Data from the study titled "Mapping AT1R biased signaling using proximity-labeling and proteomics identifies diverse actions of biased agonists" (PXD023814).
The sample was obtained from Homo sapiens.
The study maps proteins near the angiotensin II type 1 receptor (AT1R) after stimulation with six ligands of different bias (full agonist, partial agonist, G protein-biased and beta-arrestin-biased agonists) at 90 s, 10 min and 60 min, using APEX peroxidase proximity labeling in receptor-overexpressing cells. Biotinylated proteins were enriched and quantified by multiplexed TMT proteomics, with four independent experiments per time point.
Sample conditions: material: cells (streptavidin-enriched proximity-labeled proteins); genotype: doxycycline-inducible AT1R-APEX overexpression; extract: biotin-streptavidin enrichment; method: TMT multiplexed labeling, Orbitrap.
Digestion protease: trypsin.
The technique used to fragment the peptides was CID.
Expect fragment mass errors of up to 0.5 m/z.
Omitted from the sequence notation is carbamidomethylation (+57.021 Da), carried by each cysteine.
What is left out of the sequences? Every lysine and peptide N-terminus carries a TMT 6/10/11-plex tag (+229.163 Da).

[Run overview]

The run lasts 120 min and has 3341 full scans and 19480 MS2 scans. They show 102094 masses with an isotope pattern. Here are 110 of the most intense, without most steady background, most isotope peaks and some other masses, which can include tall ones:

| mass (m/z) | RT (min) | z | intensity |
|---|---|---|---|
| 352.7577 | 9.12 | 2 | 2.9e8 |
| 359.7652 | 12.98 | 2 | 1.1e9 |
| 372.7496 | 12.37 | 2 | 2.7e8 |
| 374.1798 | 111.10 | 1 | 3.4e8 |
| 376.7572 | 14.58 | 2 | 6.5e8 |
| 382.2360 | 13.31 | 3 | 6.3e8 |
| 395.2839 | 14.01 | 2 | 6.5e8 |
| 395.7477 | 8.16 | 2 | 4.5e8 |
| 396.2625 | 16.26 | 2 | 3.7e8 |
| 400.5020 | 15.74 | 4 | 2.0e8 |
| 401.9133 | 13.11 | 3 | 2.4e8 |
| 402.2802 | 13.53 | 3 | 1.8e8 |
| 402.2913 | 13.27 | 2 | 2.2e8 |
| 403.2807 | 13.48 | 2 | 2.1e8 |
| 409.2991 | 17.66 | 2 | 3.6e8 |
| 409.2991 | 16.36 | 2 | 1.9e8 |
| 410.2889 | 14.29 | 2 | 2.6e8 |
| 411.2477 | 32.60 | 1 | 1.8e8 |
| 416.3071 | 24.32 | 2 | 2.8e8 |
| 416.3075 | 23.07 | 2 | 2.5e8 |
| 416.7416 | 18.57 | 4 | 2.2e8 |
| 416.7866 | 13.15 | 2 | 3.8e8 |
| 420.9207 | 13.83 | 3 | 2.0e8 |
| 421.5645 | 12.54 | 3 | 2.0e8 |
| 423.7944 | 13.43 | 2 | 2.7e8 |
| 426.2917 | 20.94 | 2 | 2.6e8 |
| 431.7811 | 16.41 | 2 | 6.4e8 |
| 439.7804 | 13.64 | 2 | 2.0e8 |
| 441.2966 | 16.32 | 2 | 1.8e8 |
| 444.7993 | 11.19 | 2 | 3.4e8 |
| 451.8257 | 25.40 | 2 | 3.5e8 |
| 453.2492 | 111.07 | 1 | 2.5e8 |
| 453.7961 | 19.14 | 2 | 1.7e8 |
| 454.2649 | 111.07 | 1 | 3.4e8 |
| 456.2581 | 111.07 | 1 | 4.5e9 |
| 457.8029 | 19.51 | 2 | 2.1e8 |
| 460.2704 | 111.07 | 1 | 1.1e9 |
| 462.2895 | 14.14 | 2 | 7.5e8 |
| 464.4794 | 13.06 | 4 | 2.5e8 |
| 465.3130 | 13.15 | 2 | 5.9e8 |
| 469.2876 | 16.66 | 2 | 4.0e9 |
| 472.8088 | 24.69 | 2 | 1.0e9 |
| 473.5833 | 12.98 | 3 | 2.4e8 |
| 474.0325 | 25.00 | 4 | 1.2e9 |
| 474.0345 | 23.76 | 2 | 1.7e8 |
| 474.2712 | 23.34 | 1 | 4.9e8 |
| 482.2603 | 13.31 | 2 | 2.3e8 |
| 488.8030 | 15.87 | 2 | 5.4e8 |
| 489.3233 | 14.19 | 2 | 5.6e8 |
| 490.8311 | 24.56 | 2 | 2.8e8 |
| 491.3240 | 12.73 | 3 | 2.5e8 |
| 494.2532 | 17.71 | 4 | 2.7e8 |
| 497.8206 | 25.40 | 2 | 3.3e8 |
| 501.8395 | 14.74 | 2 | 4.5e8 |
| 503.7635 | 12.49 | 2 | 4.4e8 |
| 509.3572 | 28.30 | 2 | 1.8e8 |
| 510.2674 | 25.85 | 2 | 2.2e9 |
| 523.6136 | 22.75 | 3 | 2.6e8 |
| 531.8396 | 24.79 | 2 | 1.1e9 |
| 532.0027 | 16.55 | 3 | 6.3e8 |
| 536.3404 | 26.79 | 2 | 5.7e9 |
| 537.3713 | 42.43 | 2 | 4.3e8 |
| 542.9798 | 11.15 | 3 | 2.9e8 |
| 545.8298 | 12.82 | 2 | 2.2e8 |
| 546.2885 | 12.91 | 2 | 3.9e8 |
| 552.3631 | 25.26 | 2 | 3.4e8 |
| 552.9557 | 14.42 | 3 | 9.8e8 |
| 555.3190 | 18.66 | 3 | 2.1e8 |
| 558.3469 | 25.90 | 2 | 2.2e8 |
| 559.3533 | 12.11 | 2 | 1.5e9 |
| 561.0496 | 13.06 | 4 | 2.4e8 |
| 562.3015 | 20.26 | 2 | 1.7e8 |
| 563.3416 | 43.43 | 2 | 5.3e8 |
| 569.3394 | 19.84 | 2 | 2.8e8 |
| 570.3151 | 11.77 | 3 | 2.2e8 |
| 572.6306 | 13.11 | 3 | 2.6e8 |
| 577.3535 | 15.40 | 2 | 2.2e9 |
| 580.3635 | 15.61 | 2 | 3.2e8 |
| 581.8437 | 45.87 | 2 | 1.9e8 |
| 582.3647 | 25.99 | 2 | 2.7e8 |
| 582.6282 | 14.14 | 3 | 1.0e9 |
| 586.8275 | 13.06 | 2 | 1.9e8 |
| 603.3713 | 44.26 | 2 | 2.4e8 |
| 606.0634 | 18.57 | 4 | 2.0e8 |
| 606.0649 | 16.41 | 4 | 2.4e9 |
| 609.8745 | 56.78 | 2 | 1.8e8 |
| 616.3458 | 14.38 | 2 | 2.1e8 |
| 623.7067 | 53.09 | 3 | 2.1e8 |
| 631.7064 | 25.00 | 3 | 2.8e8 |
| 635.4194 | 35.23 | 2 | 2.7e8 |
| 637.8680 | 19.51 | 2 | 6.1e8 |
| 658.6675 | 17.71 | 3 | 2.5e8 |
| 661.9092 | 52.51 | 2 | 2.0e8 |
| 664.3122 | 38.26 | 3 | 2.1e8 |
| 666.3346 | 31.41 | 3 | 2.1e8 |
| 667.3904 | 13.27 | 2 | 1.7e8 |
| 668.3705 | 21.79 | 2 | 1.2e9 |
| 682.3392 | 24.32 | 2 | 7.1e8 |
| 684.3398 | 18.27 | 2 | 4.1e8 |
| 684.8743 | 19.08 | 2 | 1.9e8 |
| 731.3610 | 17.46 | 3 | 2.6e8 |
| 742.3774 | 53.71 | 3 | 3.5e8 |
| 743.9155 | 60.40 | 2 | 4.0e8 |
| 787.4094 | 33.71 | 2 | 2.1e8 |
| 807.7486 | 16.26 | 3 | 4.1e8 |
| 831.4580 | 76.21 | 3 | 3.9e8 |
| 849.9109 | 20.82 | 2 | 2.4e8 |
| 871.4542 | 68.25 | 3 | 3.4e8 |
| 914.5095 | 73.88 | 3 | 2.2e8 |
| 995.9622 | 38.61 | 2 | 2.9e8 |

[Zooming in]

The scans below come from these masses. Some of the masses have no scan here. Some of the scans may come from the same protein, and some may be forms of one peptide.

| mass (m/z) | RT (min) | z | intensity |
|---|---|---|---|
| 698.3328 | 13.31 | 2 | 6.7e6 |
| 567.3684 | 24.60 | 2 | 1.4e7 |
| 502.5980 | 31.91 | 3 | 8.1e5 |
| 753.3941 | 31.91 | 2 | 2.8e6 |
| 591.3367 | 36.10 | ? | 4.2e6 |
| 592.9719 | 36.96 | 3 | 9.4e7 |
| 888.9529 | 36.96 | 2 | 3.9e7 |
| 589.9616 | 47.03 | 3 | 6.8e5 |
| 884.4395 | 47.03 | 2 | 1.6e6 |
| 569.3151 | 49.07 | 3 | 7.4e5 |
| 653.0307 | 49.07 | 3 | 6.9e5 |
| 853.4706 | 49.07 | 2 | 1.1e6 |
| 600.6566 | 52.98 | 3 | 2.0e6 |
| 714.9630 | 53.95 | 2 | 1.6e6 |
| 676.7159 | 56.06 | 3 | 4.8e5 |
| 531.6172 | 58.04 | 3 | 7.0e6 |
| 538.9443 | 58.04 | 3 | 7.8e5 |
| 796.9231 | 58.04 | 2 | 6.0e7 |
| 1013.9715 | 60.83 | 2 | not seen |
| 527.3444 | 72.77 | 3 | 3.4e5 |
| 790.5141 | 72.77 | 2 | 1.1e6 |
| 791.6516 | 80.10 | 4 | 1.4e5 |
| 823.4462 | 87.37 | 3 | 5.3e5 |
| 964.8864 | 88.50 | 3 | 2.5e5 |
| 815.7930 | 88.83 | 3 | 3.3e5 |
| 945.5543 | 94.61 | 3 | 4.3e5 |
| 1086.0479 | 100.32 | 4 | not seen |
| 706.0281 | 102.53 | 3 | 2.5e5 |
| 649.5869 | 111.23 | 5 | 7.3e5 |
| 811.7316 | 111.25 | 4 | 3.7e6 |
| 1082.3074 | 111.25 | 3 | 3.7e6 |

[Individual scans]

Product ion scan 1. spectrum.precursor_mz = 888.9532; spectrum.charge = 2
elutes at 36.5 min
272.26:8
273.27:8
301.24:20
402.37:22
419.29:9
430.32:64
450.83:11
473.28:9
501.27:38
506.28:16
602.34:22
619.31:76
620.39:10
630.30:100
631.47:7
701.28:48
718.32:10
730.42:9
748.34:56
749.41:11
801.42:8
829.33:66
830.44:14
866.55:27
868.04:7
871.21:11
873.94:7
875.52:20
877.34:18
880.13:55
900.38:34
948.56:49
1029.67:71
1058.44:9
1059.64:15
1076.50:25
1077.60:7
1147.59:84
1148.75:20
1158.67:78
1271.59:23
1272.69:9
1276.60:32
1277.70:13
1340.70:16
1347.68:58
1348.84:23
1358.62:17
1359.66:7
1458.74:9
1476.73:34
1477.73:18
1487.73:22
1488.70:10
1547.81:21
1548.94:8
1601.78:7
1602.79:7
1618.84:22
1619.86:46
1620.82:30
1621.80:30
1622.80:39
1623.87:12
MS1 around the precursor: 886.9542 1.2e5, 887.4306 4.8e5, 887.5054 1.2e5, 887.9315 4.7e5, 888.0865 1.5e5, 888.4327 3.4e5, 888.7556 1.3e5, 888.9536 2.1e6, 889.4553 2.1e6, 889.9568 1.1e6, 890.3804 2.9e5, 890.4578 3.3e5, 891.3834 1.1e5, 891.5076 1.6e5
Call: AEAEAQAEELSFPR (prob. 0.99)
Protein: Pyruvate carboxylase, mitochondrial (PC, P11498)
Ion assignments: y2 (272.26), b1 (301.24), a2 (402.37), y3 (419.29), b2 (430.32), a3 (473.28), b3 (501.27), y4 (506.28), a4 or y5-NH3 (602.34), y5 (619.31), y5 iso1 (620.39), b4 (630.30), b4 iso1 (631.47), b5 (701.28), y6-H2O (730.42), y6 (748.34), y6 iso1 (749.41), a6 (801.42), b6 (829.33), b6 iso1 (830.44), y7 (877.34), parent-H2O 2+ (880.13), b7 (900.38), y8 (948.56), y9-H2O (1058.44), y9 (1076.50), y9 iso1 (1077.60), y10 (1147.59), y10 iso1 (1148.75), b9 (1158.67), b10 (1271.59), b10 iso1 (1272.69), y11 (1276.60), y11 iso1 (1277.70), b11-H2O (1340.70), y12 (1347.68), y12 iso1 (1348.84), b11 (1358.62), b11 iso1 (1359.66), y13-H2O (1458.74), y13 (1476.73), y13 iso1 (1477.73), b12-H2O (1487.73), b13 (1602.79)

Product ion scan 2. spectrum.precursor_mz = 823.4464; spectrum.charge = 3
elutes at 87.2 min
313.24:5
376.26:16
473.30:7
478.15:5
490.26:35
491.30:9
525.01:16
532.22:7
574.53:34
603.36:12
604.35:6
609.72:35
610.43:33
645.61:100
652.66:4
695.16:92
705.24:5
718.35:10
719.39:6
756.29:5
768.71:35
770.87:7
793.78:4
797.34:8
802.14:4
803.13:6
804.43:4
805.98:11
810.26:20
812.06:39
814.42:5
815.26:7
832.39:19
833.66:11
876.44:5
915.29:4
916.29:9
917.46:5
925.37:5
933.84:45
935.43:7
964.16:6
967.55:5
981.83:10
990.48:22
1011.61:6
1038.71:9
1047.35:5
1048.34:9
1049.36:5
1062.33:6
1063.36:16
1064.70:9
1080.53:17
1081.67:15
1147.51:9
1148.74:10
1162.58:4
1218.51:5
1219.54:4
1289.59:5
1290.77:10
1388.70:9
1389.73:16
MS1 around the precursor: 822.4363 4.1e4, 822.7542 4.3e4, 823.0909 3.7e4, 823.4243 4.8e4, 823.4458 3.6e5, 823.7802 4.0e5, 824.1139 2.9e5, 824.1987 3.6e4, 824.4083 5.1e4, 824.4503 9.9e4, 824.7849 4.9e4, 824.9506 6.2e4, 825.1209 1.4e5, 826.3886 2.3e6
Call: ANNSDFGLVAAVFTNDINK (prob. 0.99)
Protein: Retinal dehydrogenase 2 (ALDH1A2, O94788)
Ion assignments: y1 (376.26), y2-NH3 (473.30), y2 (490.26), y2 iso1 (491.30), b9 2+ (574.53), y3 (603.36), y3 iso1 (604.35), b10 2+ (609.72), b11 2+ (645.61), b12 2+ (695.16), y4 (718.35), b13 2+ (768.71), y5-H2O (814.42), y5 (832.39), b16 2+ (933.84), b7 (935.43), b17 2+ (990.48), b8 (1048.34), b8 iso1 (1049.36), y7 (1080.53), b9 (1147.51), y8-NH3 (1162.58), b10 (1218.51), b10 iso1 (1219.54), b11 (1289.59), b12 (1388.70)

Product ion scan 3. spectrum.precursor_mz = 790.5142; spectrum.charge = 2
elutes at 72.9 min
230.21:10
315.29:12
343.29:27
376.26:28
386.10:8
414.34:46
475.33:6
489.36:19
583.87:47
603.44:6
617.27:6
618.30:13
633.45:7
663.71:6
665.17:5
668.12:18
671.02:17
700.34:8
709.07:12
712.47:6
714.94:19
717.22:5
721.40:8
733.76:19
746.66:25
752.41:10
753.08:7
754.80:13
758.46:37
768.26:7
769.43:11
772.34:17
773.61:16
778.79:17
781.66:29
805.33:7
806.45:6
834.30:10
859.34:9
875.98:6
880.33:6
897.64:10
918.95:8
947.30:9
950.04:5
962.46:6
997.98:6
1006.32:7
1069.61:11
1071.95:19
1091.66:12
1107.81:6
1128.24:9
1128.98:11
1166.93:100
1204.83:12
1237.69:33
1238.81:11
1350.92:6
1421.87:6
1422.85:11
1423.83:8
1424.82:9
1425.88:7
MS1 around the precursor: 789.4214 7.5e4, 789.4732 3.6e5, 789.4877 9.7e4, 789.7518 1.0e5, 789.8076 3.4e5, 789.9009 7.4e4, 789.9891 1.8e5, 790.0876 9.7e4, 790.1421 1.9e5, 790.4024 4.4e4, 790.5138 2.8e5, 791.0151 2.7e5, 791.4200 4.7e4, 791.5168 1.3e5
Call: IAPPLLQELK (prob. 0.99)
Protein: Fatty acid synthase (FASN, P49327)
Ion assignments: a1 (315.29), b1 (343.29), y1 (376.26), b2 (414.34), y2 (489.36), y8 2+ (583.87), y3 (618.30), b5 (721.40), y4 (746.66), parent-H2O 2+ (781.66), y5 (859.34), b7 (962.46), y7 (1069.61), b8 (1091.66), y8 (1166.93), b9 (1204.83), y9 (1237.69), y9 iso1 (1238.81)

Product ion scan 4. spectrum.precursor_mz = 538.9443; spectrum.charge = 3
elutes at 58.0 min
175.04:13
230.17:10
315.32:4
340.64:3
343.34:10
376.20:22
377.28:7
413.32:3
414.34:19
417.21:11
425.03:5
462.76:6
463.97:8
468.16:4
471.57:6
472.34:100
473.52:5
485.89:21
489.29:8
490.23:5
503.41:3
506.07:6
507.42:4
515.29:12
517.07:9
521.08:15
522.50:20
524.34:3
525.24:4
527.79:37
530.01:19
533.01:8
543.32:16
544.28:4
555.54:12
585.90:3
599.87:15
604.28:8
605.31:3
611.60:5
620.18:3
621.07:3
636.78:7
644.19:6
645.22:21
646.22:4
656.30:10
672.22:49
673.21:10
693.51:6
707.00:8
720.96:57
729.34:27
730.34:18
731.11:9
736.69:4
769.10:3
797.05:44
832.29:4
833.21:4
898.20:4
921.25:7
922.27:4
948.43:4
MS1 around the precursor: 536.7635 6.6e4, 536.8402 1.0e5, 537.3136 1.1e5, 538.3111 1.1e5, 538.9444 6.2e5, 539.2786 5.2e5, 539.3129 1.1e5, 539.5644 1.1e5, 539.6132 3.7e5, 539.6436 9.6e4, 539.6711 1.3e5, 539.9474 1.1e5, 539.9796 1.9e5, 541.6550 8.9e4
Call: IAEEFEVELER, carrying a sodium ion in place of a proton (+21.982 Da) at an undetermined site (prob. 0.90)
Protein: Pyruvate carboxylase, mitochondrial (PC, P11498)
Ion assignments: y1 (175.04), a1 (315.32), b1 (343.34), b2 (414.34), y3 (417.21), y7 2+ (472.34), b6 2+ (485.89), a3 (515.29), b3-H2O (525.24), y8-H2O 2+ (527.79), parent-H2O 3+ (533.01), b3 (543.32), b3 iso1 (544.28), b8 2+ (599.87), y10 2+ (636.78), y5 (645.22), y5 iso1 (646.22), b9 2+ (656.30), b4 (672.22), b4 iso1 (673.21), b10 2+ (720.96)

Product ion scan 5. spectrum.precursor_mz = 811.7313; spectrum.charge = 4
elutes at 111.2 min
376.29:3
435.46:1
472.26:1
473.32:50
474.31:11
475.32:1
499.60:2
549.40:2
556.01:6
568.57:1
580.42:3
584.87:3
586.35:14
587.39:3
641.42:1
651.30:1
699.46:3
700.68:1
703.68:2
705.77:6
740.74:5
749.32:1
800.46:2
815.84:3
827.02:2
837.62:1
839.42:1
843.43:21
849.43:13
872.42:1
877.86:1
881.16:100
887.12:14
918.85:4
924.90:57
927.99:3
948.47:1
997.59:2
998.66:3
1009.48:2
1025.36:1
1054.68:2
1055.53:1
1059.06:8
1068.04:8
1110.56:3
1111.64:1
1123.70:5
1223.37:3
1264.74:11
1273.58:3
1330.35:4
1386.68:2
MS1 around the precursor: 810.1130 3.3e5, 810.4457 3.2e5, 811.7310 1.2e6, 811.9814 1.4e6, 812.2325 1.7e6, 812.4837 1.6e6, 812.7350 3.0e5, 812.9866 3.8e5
Call: ALGLGVEQLPVVFEDVVLHQATILPK (prob. 0.90)
Protein: Fatty acid synthase (FASN, P49327)
Ion assignments: y1 (376.29), y2 (473.32), y2 iso1 (474.31), y3 (586.35), y3 iso1 (587.39), b5 (641.42), y4 (699.46), y23 3+ or b24 3+ (924.90), b8 (997.59), b9 (1110.56), b9 iso1 (1111.64)

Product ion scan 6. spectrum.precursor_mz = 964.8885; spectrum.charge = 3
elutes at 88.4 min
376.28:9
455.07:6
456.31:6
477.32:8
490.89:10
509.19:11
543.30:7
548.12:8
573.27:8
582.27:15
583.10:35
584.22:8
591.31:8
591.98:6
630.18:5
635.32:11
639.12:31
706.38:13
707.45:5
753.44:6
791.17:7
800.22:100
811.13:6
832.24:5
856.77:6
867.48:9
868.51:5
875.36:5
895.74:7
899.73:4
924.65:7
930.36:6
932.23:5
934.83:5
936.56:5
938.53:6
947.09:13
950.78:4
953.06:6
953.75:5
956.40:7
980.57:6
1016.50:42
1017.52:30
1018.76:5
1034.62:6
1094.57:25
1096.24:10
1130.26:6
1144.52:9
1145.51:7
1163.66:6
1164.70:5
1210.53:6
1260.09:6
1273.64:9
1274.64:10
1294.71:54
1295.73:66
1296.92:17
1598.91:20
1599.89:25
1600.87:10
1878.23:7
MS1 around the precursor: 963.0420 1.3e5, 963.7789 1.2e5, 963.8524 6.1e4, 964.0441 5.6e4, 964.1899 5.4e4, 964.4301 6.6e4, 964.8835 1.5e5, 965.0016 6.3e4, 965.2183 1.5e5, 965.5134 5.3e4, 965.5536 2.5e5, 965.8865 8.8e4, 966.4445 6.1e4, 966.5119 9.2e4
Call: ILSPLNLNSIPDIEQPNVASATK (prob. 0.99)
Protein: Arrestin domain-containing protein 1 (ARRDC1, Q8N5I2)
Ion assignments: y1 (376.28), b2 (456.31), y2 (477.32), b7 2+ (490.89), y8 2+ (509.19), b3 (543.30), y9 2+ (573.27), b9 2+ (591.31), y4 (635.32), y5 (706.38), y5 iso1 (707.45), b5 (753.44), y13 2+ (800.22), b6 (867.48), b6 iso1 (868.51), b7 (980.57), y8 (1016.50), y8 iso1 (1017.52), b8 (1094.57), y9 (1144.52), y9 iso1 (1145.51), b9-H2O (1163.66), y10 (1273.64), b10 (1294.71), y13 (1598.91), y13 iso1 (1599.89)

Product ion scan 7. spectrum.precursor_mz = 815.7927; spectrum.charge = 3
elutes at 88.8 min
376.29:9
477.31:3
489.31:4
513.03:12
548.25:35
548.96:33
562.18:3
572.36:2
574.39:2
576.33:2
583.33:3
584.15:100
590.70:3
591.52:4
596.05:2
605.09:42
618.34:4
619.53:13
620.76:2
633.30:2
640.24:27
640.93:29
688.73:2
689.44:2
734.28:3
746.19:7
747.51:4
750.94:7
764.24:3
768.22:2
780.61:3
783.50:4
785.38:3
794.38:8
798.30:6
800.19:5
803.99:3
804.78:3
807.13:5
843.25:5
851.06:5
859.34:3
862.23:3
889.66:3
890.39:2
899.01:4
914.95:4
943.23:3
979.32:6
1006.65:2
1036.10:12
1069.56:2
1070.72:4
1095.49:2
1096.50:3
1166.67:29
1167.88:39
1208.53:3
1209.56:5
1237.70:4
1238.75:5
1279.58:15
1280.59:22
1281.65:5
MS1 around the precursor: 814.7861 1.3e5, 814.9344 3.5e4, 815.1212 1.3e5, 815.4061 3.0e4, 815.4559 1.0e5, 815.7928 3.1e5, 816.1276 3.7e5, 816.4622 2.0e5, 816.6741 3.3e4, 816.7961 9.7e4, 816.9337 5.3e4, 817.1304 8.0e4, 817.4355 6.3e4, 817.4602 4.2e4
Compared with scan 3, the neutral mass is about 865.34 Da heavier. The peaks in common include that scan's y1, y2, y3, y7, y8, y8 2+ and y9. Moved by the same mass: that scan's b1 to 1208.53 (b8 here), b2 to 1279.58 (b9 here).
Call: HSYFMEAIAPPLLQELK (prob. 0.99)
Protein: Fatty acid synthase (FASN, P49327)
Ion assignments: y1 (376.29), y2 (489.31), b6 2+ (513.03), b7 2+ (548.25), y8 2+ (584.15), b8 2+ (605.09), y3 (618.34), y9 2+ (619.53), b9 2+ (640.24), b4 (764.24), b12 2+ (794.38), y7 (1069.56), b7 (1095.49), y8 (1166.67), b8 (1208.53), y9 (1237.70), b9 (1279.58)

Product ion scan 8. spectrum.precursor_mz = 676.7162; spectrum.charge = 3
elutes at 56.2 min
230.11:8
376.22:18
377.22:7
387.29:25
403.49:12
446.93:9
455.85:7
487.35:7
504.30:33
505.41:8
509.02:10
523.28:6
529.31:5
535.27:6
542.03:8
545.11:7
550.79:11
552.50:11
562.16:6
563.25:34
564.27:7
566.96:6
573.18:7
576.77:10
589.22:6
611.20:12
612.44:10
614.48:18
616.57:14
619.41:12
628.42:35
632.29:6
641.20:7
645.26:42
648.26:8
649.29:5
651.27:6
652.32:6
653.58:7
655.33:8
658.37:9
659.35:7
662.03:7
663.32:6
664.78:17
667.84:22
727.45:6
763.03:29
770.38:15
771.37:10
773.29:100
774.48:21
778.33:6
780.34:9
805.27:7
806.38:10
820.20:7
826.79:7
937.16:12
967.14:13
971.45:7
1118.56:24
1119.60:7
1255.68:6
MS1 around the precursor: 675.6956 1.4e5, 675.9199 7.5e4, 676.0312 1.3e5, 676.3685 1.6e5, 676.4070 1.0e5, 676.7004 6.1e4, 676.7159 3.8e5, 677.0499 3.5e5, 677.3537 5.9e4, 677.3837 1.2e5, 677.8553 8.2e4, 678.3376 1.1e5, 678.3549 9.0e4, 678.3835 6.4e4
Call: FSVLPPTFHPGDQK (prob. 0.99)
Protein: Receptor-type tyrosine-protein phosphatase S (PTPRS, Q13332)
Ion assignments: y1 (376.22), y5 2+ or b5 2+ (387.29), y6 2+ (455.85), y2 (504.30), y2 iso1 (505.41), y7 2+ (529.31), a3 (535.27), b8-H2O 2+ (550.79), b3 (563.25), b3 iso1 (564.27), y9 2+ or b9 2+ (628.42), b4-H2O or y4-H2O (658.37), b10-H2O 2+ or y10-H2O 2+ (667.84), b12 2+ (763.03), y5 (773.29), y5 iso1 (774.48), b7 (971.45), b8 (1118.56), b8 iso1 (1119.60)

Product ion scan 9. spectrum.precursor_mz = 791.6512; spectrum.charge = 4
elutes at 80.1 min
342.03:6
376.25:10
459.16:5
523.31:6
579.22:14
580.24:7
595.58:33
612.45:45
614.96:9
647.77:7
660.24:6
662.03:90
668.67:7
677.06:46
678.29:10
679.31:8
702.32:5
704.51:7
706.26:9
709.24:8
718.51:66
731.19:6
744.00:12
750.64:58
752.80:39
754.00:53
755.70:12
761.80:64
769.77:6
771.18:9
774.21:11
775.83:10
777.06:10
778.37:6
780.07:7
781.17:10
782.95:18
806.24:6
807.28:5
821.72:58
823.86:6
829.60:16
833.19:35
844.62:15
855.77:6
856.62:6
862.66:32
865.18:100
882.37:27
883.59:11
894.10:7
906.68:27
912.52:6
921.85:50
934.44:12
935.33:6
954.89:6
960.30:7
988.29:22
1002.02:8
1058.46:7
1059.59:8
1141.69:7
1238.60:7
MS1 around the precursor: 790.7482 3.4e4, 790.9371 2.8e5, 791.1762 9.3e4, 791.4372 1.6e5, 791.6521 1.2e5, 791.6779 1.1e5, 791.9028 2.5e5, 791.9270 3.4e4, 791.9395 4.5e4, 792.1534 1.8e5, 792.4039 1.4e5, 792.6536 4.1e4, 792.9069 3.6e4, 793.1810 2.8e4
Call: HGEEVTPEDVLSAAM(+15.99)YPDVFAHFK (prob. 0.99)
Protein: Pyruvate carboxylase, mitochondrial (PC, P11498)
Ion assignments: y1 (376.25), y2 (523.31), y8 2+ (595.58), b9 2+ (612.45), y14 3+ (614.96), y3 (660.24), b10 2+ (662.03), y9 2+ (677.06), b11 2+ (718.51), y10 2+ (750.64), b12 2+ or y18 3+ (761.80), b5 (781.17), y12 2+ (821.72), b14 2+ (833.19), y13 2+ (865.18), b6 (882.37), b15 2+ (906.68), y14-H2O 2+ (912.52), y14 2+ (921.85), b16 2+ (988.29), y18 2+ (1141.69)

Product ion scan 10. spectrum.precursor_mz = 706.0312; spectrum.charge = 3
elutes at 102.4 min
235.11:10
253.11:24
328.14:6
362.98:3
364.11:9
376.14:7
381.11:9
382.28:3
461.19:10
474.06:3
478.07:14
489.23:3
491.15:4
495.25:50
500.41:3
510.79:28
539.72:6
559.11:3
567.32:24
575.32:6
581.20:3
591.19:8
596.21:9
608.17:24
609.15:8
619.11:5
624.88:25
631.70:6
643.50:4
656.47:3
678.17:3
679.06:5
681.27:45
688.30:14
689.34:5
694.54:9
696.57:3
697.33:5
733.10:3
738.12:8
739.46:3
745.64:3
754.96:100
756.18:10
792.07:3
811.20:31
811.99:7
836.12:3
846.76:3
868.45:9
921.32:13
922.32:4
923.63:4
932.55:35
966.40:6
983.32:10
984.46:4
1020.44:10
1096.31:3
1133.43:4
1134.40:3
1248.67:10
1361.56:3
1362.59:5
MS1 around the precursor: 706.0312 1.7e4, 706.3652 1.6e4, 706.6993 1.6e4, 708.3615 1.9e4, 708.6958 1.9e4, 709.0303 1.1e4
Call: MASCLEVLDLFLNQPH (prob. 0.99)
Protein: Fatty acid synthase (FASN, P49327)
Ion assignments: y2-H2O (235.11), y2 (253.11), y3-NH3 (364.11), y3 (381.11), y3 iso1 (382.28), b6 2+ (461.19), y4-NH3 (478.07), a3 (491.15), y4 (495.25), b7 2+ (510.79), b8 2+ (567.32), y5-NH3 (591.19), y5 (608.17), y5 iso1 (609.15), b9 2+ (624.88), b4 (679.06), b10 2+ (681.27), b11 2+ (754.96), b12 2+ (811.20), y7 or b13 2+ (868.45), b6 (921.32), b6 iso1 (922.32), b14 2+ (932.55), y8-NH3 (966.40), y8 (983.32), y8 iso1 (984.46), b7 (1020.44), b8 (1133.43), b8 iso1 (1134.40), b9 (1248.67), b10 (1361.56)

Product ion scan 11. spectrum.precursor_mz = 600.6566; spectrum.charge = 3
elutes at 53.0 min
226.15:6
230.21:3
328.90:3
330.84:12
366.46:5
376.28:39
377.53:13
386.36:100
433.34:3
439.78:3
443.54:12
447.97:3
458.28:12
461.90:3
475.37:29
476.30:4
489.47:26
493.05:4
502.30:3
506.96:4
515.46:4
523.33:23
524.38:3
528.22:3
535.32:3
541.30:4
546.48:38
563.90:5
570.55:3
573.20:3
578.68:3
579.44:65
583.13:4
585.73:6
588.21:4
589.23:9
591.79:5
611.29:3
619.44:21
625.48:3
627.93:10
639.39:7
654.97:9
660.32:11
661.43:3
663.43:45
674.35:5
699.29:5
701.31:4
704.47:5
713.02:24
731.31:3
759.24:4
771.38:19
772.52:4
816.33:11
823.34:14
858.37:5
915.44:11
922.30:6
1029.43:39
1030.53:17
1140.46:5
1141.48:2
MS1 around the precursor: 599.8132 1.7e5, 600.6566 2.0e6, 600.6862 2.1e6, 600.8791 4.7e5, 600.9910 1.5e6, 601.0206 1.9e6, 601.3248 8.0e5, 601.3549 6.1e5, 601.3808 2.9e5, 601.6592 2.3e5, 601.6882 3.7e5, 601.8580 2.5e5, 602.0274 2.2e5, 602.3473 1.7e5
Relative to scan 9, the neutral mass is about 1363.63 Da lighter. The peaks in common include scan 9's y1, y2 and y3.
Call: AM(+15.99)YPDVFAHFK (prob. 0.99)
Protein: Pyruvate carboxylase, mitochondrial (PC, P11498)
Ion assignments: y3 2+ (330.84), y1 (376.28), y5 2+ (439.78), b6 2+ (461.90), y6 2+ (489.47), y2 (523.33), y2 iso1 (524.38), b7 2+ (535.32), y7 2+ (546.48), b3 (611.29), b9 2+ (639.39), y3 (660.32), y3 iso1 (661.43), b10 2+ (713.02), y4 (731.31), b5 (823.34), b6 (922.30), b8 (1140.46), b8 iso1 (1141.48)

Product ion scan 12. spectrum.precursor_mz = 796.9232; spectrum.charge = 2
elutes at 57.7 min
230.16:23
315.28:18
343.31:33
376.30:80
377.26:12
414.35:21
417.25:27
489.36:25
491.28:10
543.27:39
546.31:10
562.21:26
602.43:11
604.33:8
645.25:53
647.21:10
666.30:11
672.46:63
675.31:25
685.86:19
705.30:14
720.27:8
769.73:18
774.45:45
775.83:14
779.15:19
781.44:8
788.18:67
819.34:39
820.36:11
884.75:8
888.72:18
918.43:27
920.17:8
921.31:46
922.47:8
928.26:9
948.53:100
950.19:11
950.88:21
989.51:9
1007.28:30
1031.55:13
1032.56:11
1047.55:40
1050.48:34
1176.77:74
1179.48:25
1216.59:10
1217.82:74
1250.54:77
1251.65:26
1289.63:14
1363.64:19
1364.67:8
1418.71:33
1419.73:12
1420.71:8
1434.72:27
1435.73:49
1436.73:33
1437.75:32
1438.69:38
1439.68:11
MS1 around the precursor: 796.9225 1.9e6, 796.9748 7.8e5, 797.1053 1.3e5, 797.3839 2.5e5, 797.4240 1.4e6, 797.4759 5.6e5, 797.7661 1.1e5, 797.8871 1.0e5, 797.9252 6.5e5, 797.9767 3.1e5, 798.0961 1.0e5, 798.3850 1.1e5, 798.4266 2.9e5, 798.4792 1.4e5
Compared with scan 4, this peptide measures about 21.98 Da lighter. Recurring here: that scan's b1, b2, b3, b4, y3 and y5.
Call: IAEEFEVELER (prob. 0.99)
Protein: Pyruvate carboxylase, mitochondrial (PC, P11498)
Ion assignments: a1 (315.28), b1 (343.31), b2 (414.35), y3 (417.25), b3 (543.27), y4 (546.31), y5 (645.25), b4 (672.46), y6 (774.45), parent-H2O 2+ (788.18), b5 (819.34), b5 iso1 (820.36), y7 (921.31), y7 iso1 (922.47), b6 (948.53), b7 (1047.55), y8 (1050.48), b8 (1176.77), y9 (1179.48), y10 (1250.54), y10 iso1 (1251.65), b9 (1289.63), b10 (1418.71), b10 iso1 (1419.73)

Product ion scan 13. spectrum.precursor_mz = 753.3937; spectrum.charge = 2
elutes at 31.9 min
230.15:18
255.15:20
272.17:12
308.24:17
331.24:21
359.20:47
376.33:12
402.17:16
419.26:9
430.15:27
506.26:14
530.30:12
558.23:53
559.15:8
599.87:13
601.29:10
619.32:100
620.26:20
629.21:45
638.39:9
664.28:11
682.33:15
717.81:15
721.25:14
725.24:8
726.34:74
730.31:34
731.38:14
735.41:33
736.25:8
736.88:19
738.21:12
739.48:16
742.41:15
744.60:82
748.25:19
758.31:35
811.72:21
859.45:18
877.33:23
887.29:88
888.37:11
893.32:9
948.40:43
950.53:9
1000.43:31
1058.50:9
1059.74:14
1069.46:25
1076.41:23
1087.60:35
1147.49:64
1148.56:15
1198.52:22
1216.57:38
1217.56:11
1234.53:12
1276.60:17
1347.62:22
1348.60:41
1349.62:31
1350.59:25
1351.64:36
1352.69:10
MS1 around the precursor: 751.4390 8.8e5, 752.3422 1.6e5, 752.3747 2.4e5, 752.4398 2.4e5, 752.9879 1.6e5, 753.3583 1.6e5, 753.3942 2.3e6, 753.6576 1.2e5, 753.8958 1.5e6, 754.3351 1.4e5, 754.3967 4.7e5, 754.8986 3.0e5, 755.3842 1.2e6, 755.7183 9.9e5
Compared with scan 1, this peptide measures about 271.12 Da lighter. Recurring here: that scan's y3, y4, y5, y6, y7, y8, y9 and y10. Moved by the same mass: that scan's b4 to 359.20 (b1 here), b5 to 430.15 (b2 here), b6 to 558.23 (b3 here), b7 to 629.21 (b4 here), b9 to 887.29 (b6 here).
Call: EAQAEELSFPR (prob. 0.99)
Protein: Pyruvate carboxylase, mitochondrial (PC, P11498)
Ion assignments: y2-NH3 (255.15), y2 (272.17), a1 (331.24), b1 (359.20), a2 or y3-NH3 (402.17), y3 (419.26), b2 (430.15), y4 (506.26), a3 (530.30), b3 (558.23), b3 iso1 (559.15), a4 or y5-H2O (601.29), y5 (619.32), y5 iso1 (620.26), b4 (629.21), parent-H2O 2+ (744.60), y6 (748.25), b5 (758.31), y7 (877.33), b6 (887.29), b6 iso1 (888.37), y8 (948.40), b7 (1000.43), b8-H2O (1069.46), y9 (1076.41), b8 (1087.60), y10 (1147.49), y10 iso1 (1148.56), b9-H2O (1216.57), b9 (1234.53)

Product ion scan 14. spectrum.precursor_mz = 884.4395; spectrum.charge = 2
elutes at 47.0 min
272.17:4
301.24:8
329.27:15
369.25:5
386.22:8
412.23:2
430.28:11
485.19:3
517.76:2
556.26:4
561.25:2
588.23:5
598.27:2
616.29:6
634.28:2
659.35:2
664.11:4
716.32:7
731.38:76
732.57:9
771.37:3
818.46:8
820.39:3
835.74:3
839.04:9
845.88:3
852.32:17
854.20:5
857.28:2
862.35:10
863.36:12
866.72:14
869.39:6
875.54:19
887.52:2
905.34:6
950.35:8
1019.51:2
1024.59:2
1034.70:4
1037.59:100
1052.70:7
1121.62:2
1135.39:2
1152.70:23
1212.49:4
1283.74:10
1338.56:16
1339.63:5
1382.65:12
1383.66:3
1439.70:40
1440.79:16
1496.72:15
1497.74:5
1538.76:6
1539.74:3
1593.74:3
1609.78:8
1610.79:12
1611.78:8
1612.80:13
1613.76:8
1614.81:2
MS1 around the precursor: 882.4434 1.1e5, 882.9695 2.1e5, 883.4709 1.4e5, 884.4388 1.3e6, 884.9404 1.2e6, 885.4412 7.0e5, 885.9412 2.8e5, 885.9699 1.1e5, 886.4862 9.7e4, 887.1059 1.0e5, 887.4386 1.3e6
Call: VTWDSSFCAVNPR (prob. 0.99)
Protein: Coronin-1C (CORO1C, Q9ULV4)
Ion assignments: y2 (272.17), a1 (301.24), b1 (329.27), y3-NH3 (369.25), y3 (386.22), b2-H2O (412.23), b2 (430.28), y4 (485.19), y5 (556.26), b3 (616.29), y6 (716.32), b4 (731.38), b4 iso1 (732.57), b5 (818.46), y7 (863.36), parent-H2O 2+ (875.54), b6-H2O (887.52), b6 (905.34), y8 (950.35), y9-H2O (1019.51), a7 (1024.59), y9 (1037.59), b7 (1052.70), y10 (1152.70), b8 (1212.49), b9 (1283.74), y11 (1338.56), y11 iso1 (1339.63), b10 (1382.65), b10 iso1 (1383.66), y12 (1439.70), y12 iso1 (1440.79), b11 (1496.72), b11 iso1 (1497.74), b12 (1593.74)

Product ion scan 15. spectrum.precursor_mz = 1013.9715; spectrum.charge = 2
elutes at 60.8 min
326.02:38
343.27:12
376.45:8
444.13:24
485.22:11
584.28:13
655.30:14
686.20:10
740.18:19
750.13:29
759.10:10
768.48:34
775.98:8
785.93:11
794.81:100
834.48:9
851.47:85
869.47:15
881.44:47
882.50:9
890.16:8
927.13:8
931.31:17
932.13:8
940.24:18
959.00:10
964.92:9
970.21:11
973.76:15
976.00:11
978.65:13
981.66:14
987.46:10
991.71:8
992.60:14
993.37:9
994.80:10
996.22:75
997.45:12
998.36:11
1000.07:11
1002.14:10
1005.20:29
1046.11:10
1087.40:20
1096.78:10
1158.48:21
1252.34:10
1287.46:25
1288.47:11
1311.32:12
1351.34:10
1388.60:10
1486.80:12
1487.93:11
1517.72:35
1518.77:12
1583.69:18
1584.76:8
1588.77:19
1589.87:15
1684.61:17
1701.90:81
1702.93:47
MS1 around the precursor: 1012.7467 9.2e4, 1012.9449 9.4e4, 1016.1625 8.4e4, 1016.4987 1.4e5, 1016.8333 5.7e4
Call: LTPGCEAEAETEAICF (prob. 0.99)
Protein: Fatty acid synthase (FASN, P49327)
Ion assignments: y2 (326.02), b1 (343.27), b2 (444.13), y6 (740.18), y7 or b6-H2O (869.47), y8 (940.24), parent-H2O 2+ (1005.20), b8 (1087.40), b9 (1158.48), b10 (1287.46), b10 iso1 (1288.47), b11 (1388.60), b12 (1517.72), b12 iso1 (1518.77), y14 (1583.69), y14 iso1 (1584.76), b13 (1588.77), b13 iso1 (1589.87), y15 (1684.61), b14 (1701.90), b14 iso1 (1702.93)

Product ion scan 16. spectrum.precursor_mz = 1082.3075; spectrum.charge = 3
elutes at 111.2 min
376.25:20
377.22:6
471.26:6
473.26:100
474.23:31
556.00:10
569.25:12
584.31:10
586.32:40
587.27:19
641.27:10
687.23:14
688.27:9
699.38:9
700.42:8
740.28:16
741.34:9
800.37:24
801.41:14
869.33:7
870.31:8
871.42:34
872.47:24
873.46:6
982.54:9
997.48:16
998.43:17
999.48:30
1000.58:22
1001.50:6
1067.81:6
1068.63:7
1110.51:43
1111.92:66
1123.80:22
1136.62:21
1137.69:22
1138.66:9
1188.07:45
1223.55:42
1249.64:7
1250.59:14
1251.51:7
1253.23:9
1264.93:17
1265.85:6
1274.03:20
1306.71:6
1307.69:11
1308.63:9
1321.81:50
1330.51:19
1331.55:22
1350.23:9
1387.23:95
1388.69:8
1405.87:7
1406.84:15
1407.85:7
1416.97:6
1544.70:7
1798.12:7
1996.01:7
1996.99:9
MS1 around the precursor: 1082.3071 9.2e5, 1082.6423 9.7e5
Call: ALGLGVEQLPVVFEDVVLHQ(+0.98)ATILPK (prob. 0.30) / ALGLGVEQ(+0.98)LPVVFEDVVLHQATILPK (prob. 0.30) / none of these (prob. 0.40)
Too few site-determining ions to place the modification firmly.
Protein: Fatty acid synthase (FASN, P49327), if the peptide is right
Ion assignments (best match): y1 (376.25), y1 iso1 (377.22), b3 (471.26), y2 (473.26), y2 iso1 (474.23), b9 2+ (556.00), y3-NH3 or y8 2+ (569.25), b4 (584.31), y3 (586.32), y3 iso1 (587.27), b5 (641.27), y4 (699.38), b6 (740.28), b6 iso1 (741.34), y5 (800.37), y5 iso1 (801.41), b7 (869.33), y6 (871.42), y6 iso1 (872.47), y7-H2O or y25 3+ (982.54), b8 (997.48), b17 2+ (998.43), b9 (1110.51), y8 (1137.69), y8 iso1 (1138.66), b20 2+ (1188.07), b21 2+ (1223.55), y9 (1250.59), y9 iso1 (1251.51), y20 2+ (1253.23), b22 2+ (1274.03), b11 (1306.71), b23 2+ (1330.51), b24 2+ (1387.23), b12-NH3 (1388.69), b12 (1405.87)

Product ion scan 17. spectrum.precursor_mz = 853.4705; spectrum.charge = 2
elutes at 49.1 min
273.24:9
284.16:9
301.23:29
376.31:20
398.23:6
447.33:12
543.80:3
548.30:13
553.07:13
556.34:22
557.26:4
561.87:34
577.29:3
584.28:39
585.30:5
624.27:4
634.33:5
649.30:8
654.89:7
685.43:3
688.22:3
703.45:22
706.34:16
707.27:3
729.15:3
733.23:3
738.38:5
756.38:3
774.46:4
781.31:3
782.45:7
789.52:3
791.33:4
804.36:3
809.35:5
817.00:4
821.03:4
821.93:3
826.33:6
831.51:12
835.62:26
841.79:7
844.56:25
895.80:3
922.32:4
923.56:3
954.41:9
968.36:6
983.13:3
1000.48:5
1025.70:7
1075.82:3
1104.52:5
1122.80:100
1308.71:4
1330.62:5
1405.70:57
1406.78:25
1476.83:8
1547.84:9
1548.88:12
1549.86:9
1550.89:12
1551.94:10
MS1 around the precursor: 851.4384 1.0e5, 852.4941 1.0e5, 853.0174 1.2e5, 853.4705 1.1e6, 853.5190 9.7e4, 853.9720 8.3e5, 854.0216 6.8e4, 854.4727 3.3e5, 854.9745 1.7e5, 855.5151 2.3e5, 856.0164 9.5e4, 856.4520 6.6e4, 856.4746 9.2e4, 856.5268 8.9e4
Call: APWPGDFGTTAK (prob. 0.98)
Protein: Cadherin EGF LAG seven-pass G-type receptor 2 (CELSR2, Q9HCU4)
Ion assignments: a1 (273.24), b1 (301.23), y1 (376.31), b2 (398.23), y2 (447.33), y3 (548.30), a3 (556.34), y9 2+ (561.87), b3 (584.28), b3 iso1 (585.30), y4 (649.30), y10 2+ (654.89), y11 2+ (703.45), y5 (706.34), y5 iso1 (707.27), b5 (738.38), parent-H2O 2+ (844.56), y7 (968.36), b7 (1000.48), y9-H2O (1104.52), y9 (1122.80), y10 (1308.71), b11 (1330.62), y11 (1405.70), y11 iso1 (1406.78)

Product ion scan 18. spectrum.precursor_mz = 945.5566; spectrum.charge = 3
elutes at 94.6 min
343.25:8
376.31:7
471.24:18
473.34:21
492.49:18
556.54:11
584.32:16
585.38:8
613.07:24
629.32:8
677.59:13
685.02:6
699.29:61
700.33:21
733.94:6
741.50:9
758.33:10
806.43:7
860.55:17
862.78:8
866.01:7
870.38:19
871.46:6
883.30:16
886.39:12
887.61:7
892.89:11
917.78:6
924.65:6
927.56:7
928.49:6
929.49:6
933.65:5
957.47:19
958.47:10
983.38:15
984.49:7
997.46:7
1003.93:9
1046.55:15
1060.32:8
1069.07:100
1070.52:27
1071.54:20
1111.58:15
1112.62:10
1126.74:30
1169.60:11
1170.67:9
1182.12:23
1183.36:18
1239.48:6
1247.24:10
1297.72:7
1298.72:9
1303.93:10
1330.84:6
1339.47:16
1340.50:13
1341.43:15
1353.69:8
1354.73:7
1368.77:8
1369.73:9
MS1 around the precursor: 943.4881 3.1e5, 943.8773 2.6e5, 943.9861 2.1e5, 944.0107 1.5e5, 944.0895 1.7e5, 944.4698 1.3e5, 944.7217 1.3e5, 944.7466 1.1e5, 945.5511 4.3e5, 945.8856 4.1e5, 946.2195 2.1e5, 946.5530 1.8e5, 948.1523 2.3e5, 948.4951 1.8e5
Call: LQLN(+0.98)GNLQLELAQVLAQERPK (prob. 0.95) / LQLNGN(+0.98)LQLELAQVLAQERPK (prob. 0.05)
Too few site-determining ions to place the modification firmly.
Protein: Fatty acid synthase (FASN, P49327)
Ion assignments (best match): b1 (343.25), y1 (376.31), b2 (471.24), y2 (473.34), b3 (584.32), y3 (629.32), b10 2+ (677.59), y10 2+ (685.02), b4 (699.29), b4 iso1 (700.33), b11 2+ (733.94), y11 2+ (741.50), y4 (758.33), y12 2+ (806.43), y13 2+ (862.78), b6 (870.38), b6 iso1 (871.46), y5 (886.39), y6 (957.47), y6 iso1 (958.47), b7 or y15 2+ (983.38), y17 2+ (1069.07), y7 (1070.52), y7 iso1 (1071.54), b8 (1111.58), b8 iso1 (1112.62), y8 (1169.60), y8 iso1 (1170.67), b19 2+ (1182.12), y9 (1297.72), b10 (1353.69), b10 iso1 (1354.73), y10 (1368.77)

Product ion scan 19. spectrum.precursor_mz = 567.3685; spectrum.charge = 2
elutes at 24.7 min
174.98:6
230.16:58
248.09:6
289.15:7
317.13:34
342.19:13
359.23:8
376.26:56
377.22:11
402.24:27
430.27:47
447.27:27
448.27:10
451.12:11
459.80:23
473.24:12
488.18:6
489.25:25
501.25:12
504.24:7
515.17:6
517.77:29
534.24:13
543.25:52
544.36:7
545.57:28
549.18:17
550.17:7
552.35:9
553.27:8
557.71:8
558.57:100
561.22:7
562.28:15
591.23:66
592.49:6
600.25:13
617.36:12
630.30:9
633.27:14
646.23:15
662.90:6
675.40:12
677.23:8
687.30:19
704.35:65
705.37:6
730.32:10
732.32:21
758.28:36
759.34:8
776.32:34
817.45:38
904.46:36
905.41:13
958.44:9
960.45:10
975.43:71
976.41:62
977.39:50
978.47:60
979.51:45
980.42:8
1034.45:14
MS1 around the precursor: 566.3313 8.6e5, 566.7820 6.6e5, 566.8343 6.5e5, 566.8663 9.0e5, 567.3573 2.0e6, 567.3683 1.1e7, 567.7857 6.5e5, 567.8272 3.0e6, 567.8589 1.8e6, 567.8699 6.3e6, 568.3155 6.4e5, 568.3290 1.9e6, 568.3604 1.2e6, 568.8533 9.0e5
Call: SILGSAK (prob. 0.99)
Protein: Fatty acid synthase (FASN, P49327)
Ion assignments: a1 (289.15), b1 (317.13), y1-NH3 (359.23), y1 (376.26), y1 iso1 (377.22), a2 (402.24), b2 (430.27), y2 (447.27), y2 iso1 (448.27), a3 (515.17), y3 (534.24), b3 (543.25), b3 iso1 (544.36), parent-H2O 2+ (558.57), y4 (591.23), b4 (600.25), b5 (687.30), y5 (704.35), y5 iso1 (705.37), b6 (758.28), b6 iso1 (759.34), y6 (817.45)

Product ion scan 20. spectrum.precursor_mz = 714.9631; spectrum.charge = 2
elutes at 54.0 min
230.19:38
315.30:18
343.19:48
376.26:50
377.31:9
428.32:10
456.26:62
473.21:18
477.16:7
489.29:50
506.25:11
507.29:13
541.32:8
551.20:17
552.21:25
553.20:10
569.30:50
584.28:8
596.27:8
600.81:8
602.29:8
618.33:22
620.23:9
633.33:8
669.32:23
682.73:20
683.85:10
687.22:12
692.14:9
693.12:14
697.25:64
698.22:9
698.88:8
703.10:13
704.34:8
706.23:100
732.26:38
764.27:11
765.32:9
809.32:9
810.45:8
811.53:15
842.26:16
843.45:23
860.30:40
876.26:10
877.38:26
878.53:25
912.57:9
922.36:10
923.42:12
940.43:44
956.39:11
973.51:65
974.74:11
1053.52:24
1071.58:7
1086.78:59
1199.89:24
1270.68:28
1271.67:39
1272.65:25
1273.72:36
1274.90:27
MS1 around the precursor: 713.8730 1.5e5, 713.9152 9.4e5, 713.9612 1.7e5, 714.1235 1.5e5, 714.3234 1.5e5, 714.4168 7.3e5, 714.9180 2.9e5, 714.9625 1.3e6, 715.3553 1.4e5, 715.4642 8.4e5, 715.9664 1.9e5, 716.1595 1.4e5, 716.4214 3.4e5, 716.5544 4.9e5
Call: LLLQNELK (prob. 0.99)
Protein: Rho-associated protein kinase 1 (ROCK1, Q13464)
Ion assignments: a1 (315.30), b1 (343.19), y1 (376.26), y1 iso1 (377.31), a2 (428.32), b2 (456.26), y2 (489.29), a3 (541.32), b3 (569.30), y3 (618.33), b4 (697.25), b4 iso1 (698.22), parent-H2O 2+ (706.23), y4 (732.26), b5 (811.53), y5 (860.30), b6-NH3 (923.42), b6 (940.43), y6 (973.51), b7 (1053.52)

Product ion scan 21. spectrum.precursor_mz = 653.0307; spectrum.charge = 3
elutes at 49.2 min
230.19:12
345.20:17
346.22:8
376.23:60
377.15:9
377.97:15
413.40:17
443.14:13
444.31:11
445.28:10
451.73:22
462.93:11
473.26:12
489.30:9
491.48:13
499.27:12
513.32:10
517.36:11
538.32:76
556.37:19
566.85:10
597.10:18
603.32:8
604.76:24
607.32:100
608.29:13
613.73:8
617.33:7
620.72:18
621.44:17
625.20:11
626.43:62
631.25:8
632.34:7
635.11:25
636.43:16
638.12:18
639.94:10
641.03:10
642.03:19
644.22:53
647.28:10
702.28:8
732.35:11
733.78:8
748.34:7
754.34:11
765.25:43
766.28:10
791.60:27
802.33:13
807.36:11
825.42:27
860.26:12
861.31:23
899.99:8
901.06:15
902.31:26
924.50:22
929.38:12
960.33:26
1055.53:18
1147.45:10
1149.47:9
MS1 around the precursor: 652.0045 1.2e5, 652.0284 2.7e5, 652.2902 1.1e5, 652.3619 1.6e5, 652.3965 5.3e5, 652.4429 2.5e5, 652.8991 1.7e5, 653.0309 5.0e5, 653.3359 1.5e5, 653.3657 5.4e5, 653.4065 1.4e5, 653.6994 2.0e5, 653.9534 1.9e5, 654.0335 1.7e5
Call: NVLVVAVMHNCDK (prob. 0.99)
Protein: Zinc finger FYVE domain-containing protein 9 (ZFYVE9, O95405)
Ion assignments: y1 (376.23), y1 iso1 (377.15), b6 2+ (413.40), b2 (443.14), y5 2+ (451.73), b7 2+ (462.93), y6 2+ (517.36), b3-H2O (538.32), b3 (556.37), y7 2+ (566.85), b9 2+ (597.10), b11 2+ (733.78), y4-NH3 (748.34), b5 (754.34), y4 (765.25), y4 iso1 (766.28), b12 2+ (791.60), y12 2+ (807.36), b6 (825.42), y5 (902.31), b7 (924.50), b8 (1055.53)

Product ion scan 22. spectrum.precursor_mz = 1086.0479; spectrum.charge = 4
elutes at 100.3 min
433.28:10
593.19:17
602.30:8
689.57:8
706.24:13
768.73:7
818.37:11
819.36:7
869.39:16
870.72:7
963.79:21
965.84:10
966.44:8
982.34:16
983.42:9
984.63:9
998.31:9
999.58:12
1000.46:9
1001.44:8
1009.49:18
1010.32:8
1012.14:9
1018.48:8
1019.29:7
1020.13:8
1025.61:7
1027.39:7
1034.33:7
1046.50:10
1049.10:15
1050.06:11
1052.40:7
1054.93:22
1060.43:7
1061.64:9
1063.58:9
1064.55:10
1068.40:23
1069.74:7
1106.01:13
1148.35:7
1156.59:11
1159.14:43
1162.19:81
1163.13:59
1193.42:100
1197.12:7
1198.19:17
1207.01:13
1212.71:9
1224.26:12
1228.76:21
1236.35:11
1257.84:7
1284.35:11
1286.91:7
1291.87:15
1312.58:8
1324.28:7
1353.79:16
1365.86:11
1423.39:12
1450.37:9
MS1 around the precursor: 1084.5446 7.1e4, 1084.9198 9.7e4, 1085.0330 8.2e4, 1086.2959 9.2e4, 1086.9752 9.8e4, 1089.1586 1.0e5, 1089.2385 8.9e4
Call: NMQEPIALHEMDTSNGVLLPFYDPDTSIIYLCGK at M+1 (prob. 0.85) / none of these (prob. 0.15)
Protein: Coronin-1C (CORO1C, Q9ULV4)
Ion assignments: y2 (433.28), y3 (593.19), y4 (706.24), y5 (869.39), y6 (982.34), y6 iso1 (983.42), b16 2+ (999.58), y15 2+ (1009.49), b17 2+ (1049.10), b18 2+ (1106.01), b19 2+ (1162.19), y20 2+ (1257.84), b21 2+ (1284.35), b22 2+ (1365.86), b23 2+ (1423.39)

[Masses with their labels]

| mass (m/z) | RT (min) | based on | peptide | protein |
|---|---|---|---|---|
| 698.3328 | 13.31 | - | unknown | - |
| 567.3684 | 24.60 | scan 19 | SILGSAK | FASN |
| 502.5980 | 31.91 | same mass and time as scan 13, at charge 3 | EAQAEELSFPR | PC |
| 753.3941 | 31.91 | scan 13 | EAQAEELSFPR | PC |
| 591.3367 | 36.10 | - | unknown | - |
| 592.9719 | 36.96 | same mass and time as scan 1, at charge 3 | AEAEAQAEELSFPR | PC |
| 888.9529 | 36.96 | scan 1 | AEAEAQAEELSFPR | PC |
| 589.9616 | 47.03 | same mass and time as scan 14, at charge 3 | VTWDSSFCAVNPR | CORO1C |
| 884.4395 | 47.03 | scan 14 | VTWDSSFCAVNPR | CORO1C |
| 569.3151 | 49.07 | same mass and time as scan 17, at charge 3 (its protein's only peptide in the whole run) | APWPGDFGTTAK | CELSR2 (rests on one peptide) |
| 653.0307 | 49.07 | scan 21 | NVLVVAVMHNCDK | ZFYVE9 |
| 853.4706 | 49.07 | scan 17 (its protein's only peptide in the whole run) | APWPGDFGTTAK | CELSR2 (rests on one peptide) |
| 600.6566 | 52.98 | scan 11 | AM(+15.99)YPDVFAHFK | PC |
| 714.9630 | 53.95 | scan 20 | LLLQNELK | ROCK1 |
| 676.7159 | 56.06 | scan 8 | FSVLPPTFHPGDQK | PTPRS |
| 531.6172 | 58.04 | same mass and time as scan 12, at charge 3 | IAEEFEVELER | PC |
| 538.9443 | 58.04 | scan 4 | IAEEFEVELER, carrying a sodium ion in place of a proton (+21.982 Da) at an undetermined site | PC |
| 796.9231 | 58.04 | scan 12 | IAEEFEVELER | PC |
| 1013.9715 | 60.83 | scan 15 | LTPGCEAEAETEAICF | FASN |
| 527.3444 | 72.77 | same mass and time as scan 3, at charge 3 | IAPPLLQELK | FASN |
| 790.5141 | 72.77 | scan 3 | IAPPLLQELK | FASN |
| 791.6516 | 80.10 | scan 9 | HGEEVTPEDVLSAAM(+15.99)YPDVFAHFK | PC |
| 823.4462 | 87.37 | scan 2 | ANNSDFGLVAAVFTNDINK | ALDH1A2 |
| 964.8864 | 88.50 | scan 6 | ILSPLNLNSIPDIEQPNVASATK | ARRDC1 |
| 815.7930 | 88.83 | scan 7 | HSYFMEAIAPPLLQELK | FASN |
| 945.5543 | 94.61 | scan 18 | LQLN(+0.98)GNLQLELAQVLAQERPK (site uncertain) | FASN |
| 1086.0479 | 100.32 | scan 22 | NMQEPIALHEMDTSNGVLLPFYDPDTSIIYLCGK at M+1 | CORO1C |
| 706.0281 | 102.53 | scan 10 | MASCLEVLDLFLNQPH | FASN |
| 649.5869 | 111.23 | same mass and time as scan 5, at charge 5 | ALGLGVEQLPVVFEDVVLHQATILPK | FASN |
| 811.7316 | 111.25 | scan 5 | ALGLGVEQLPVVFEDVVLHQATILPK | FASN |
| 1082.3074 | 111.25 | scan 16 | ALGLGVEQLPVVFEDVVLHQ(+0.98)ATILPK (only a guess) | FASN, if the peptide is right |

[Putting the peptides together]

- Scans 1, 4, 9, 11, 12 and 13: 5 peptides of Pyruvate carboxylase, mitochondrial (PC, P11498). These scans cover residues 929-942, 998-1021 and 1044-1054 of its 1178 residues.
- Scans 3, 5, 7, 10, 15, 18 and 19: 7 peptides of Fatty acid synthase (FASN, P49327). These scans cover residues 683-699, 902-927, 1037-1043, 1188-1208, 2088-2103 and 2355-2370 of its 2511 residues. Scan 16 may belong here too.
- Scans 14 and 22: 2 peptides of Coronin-1C (CORO1C, Q9ULV4). These scans cover residues 32-44 and 252-285 of its 474 residues.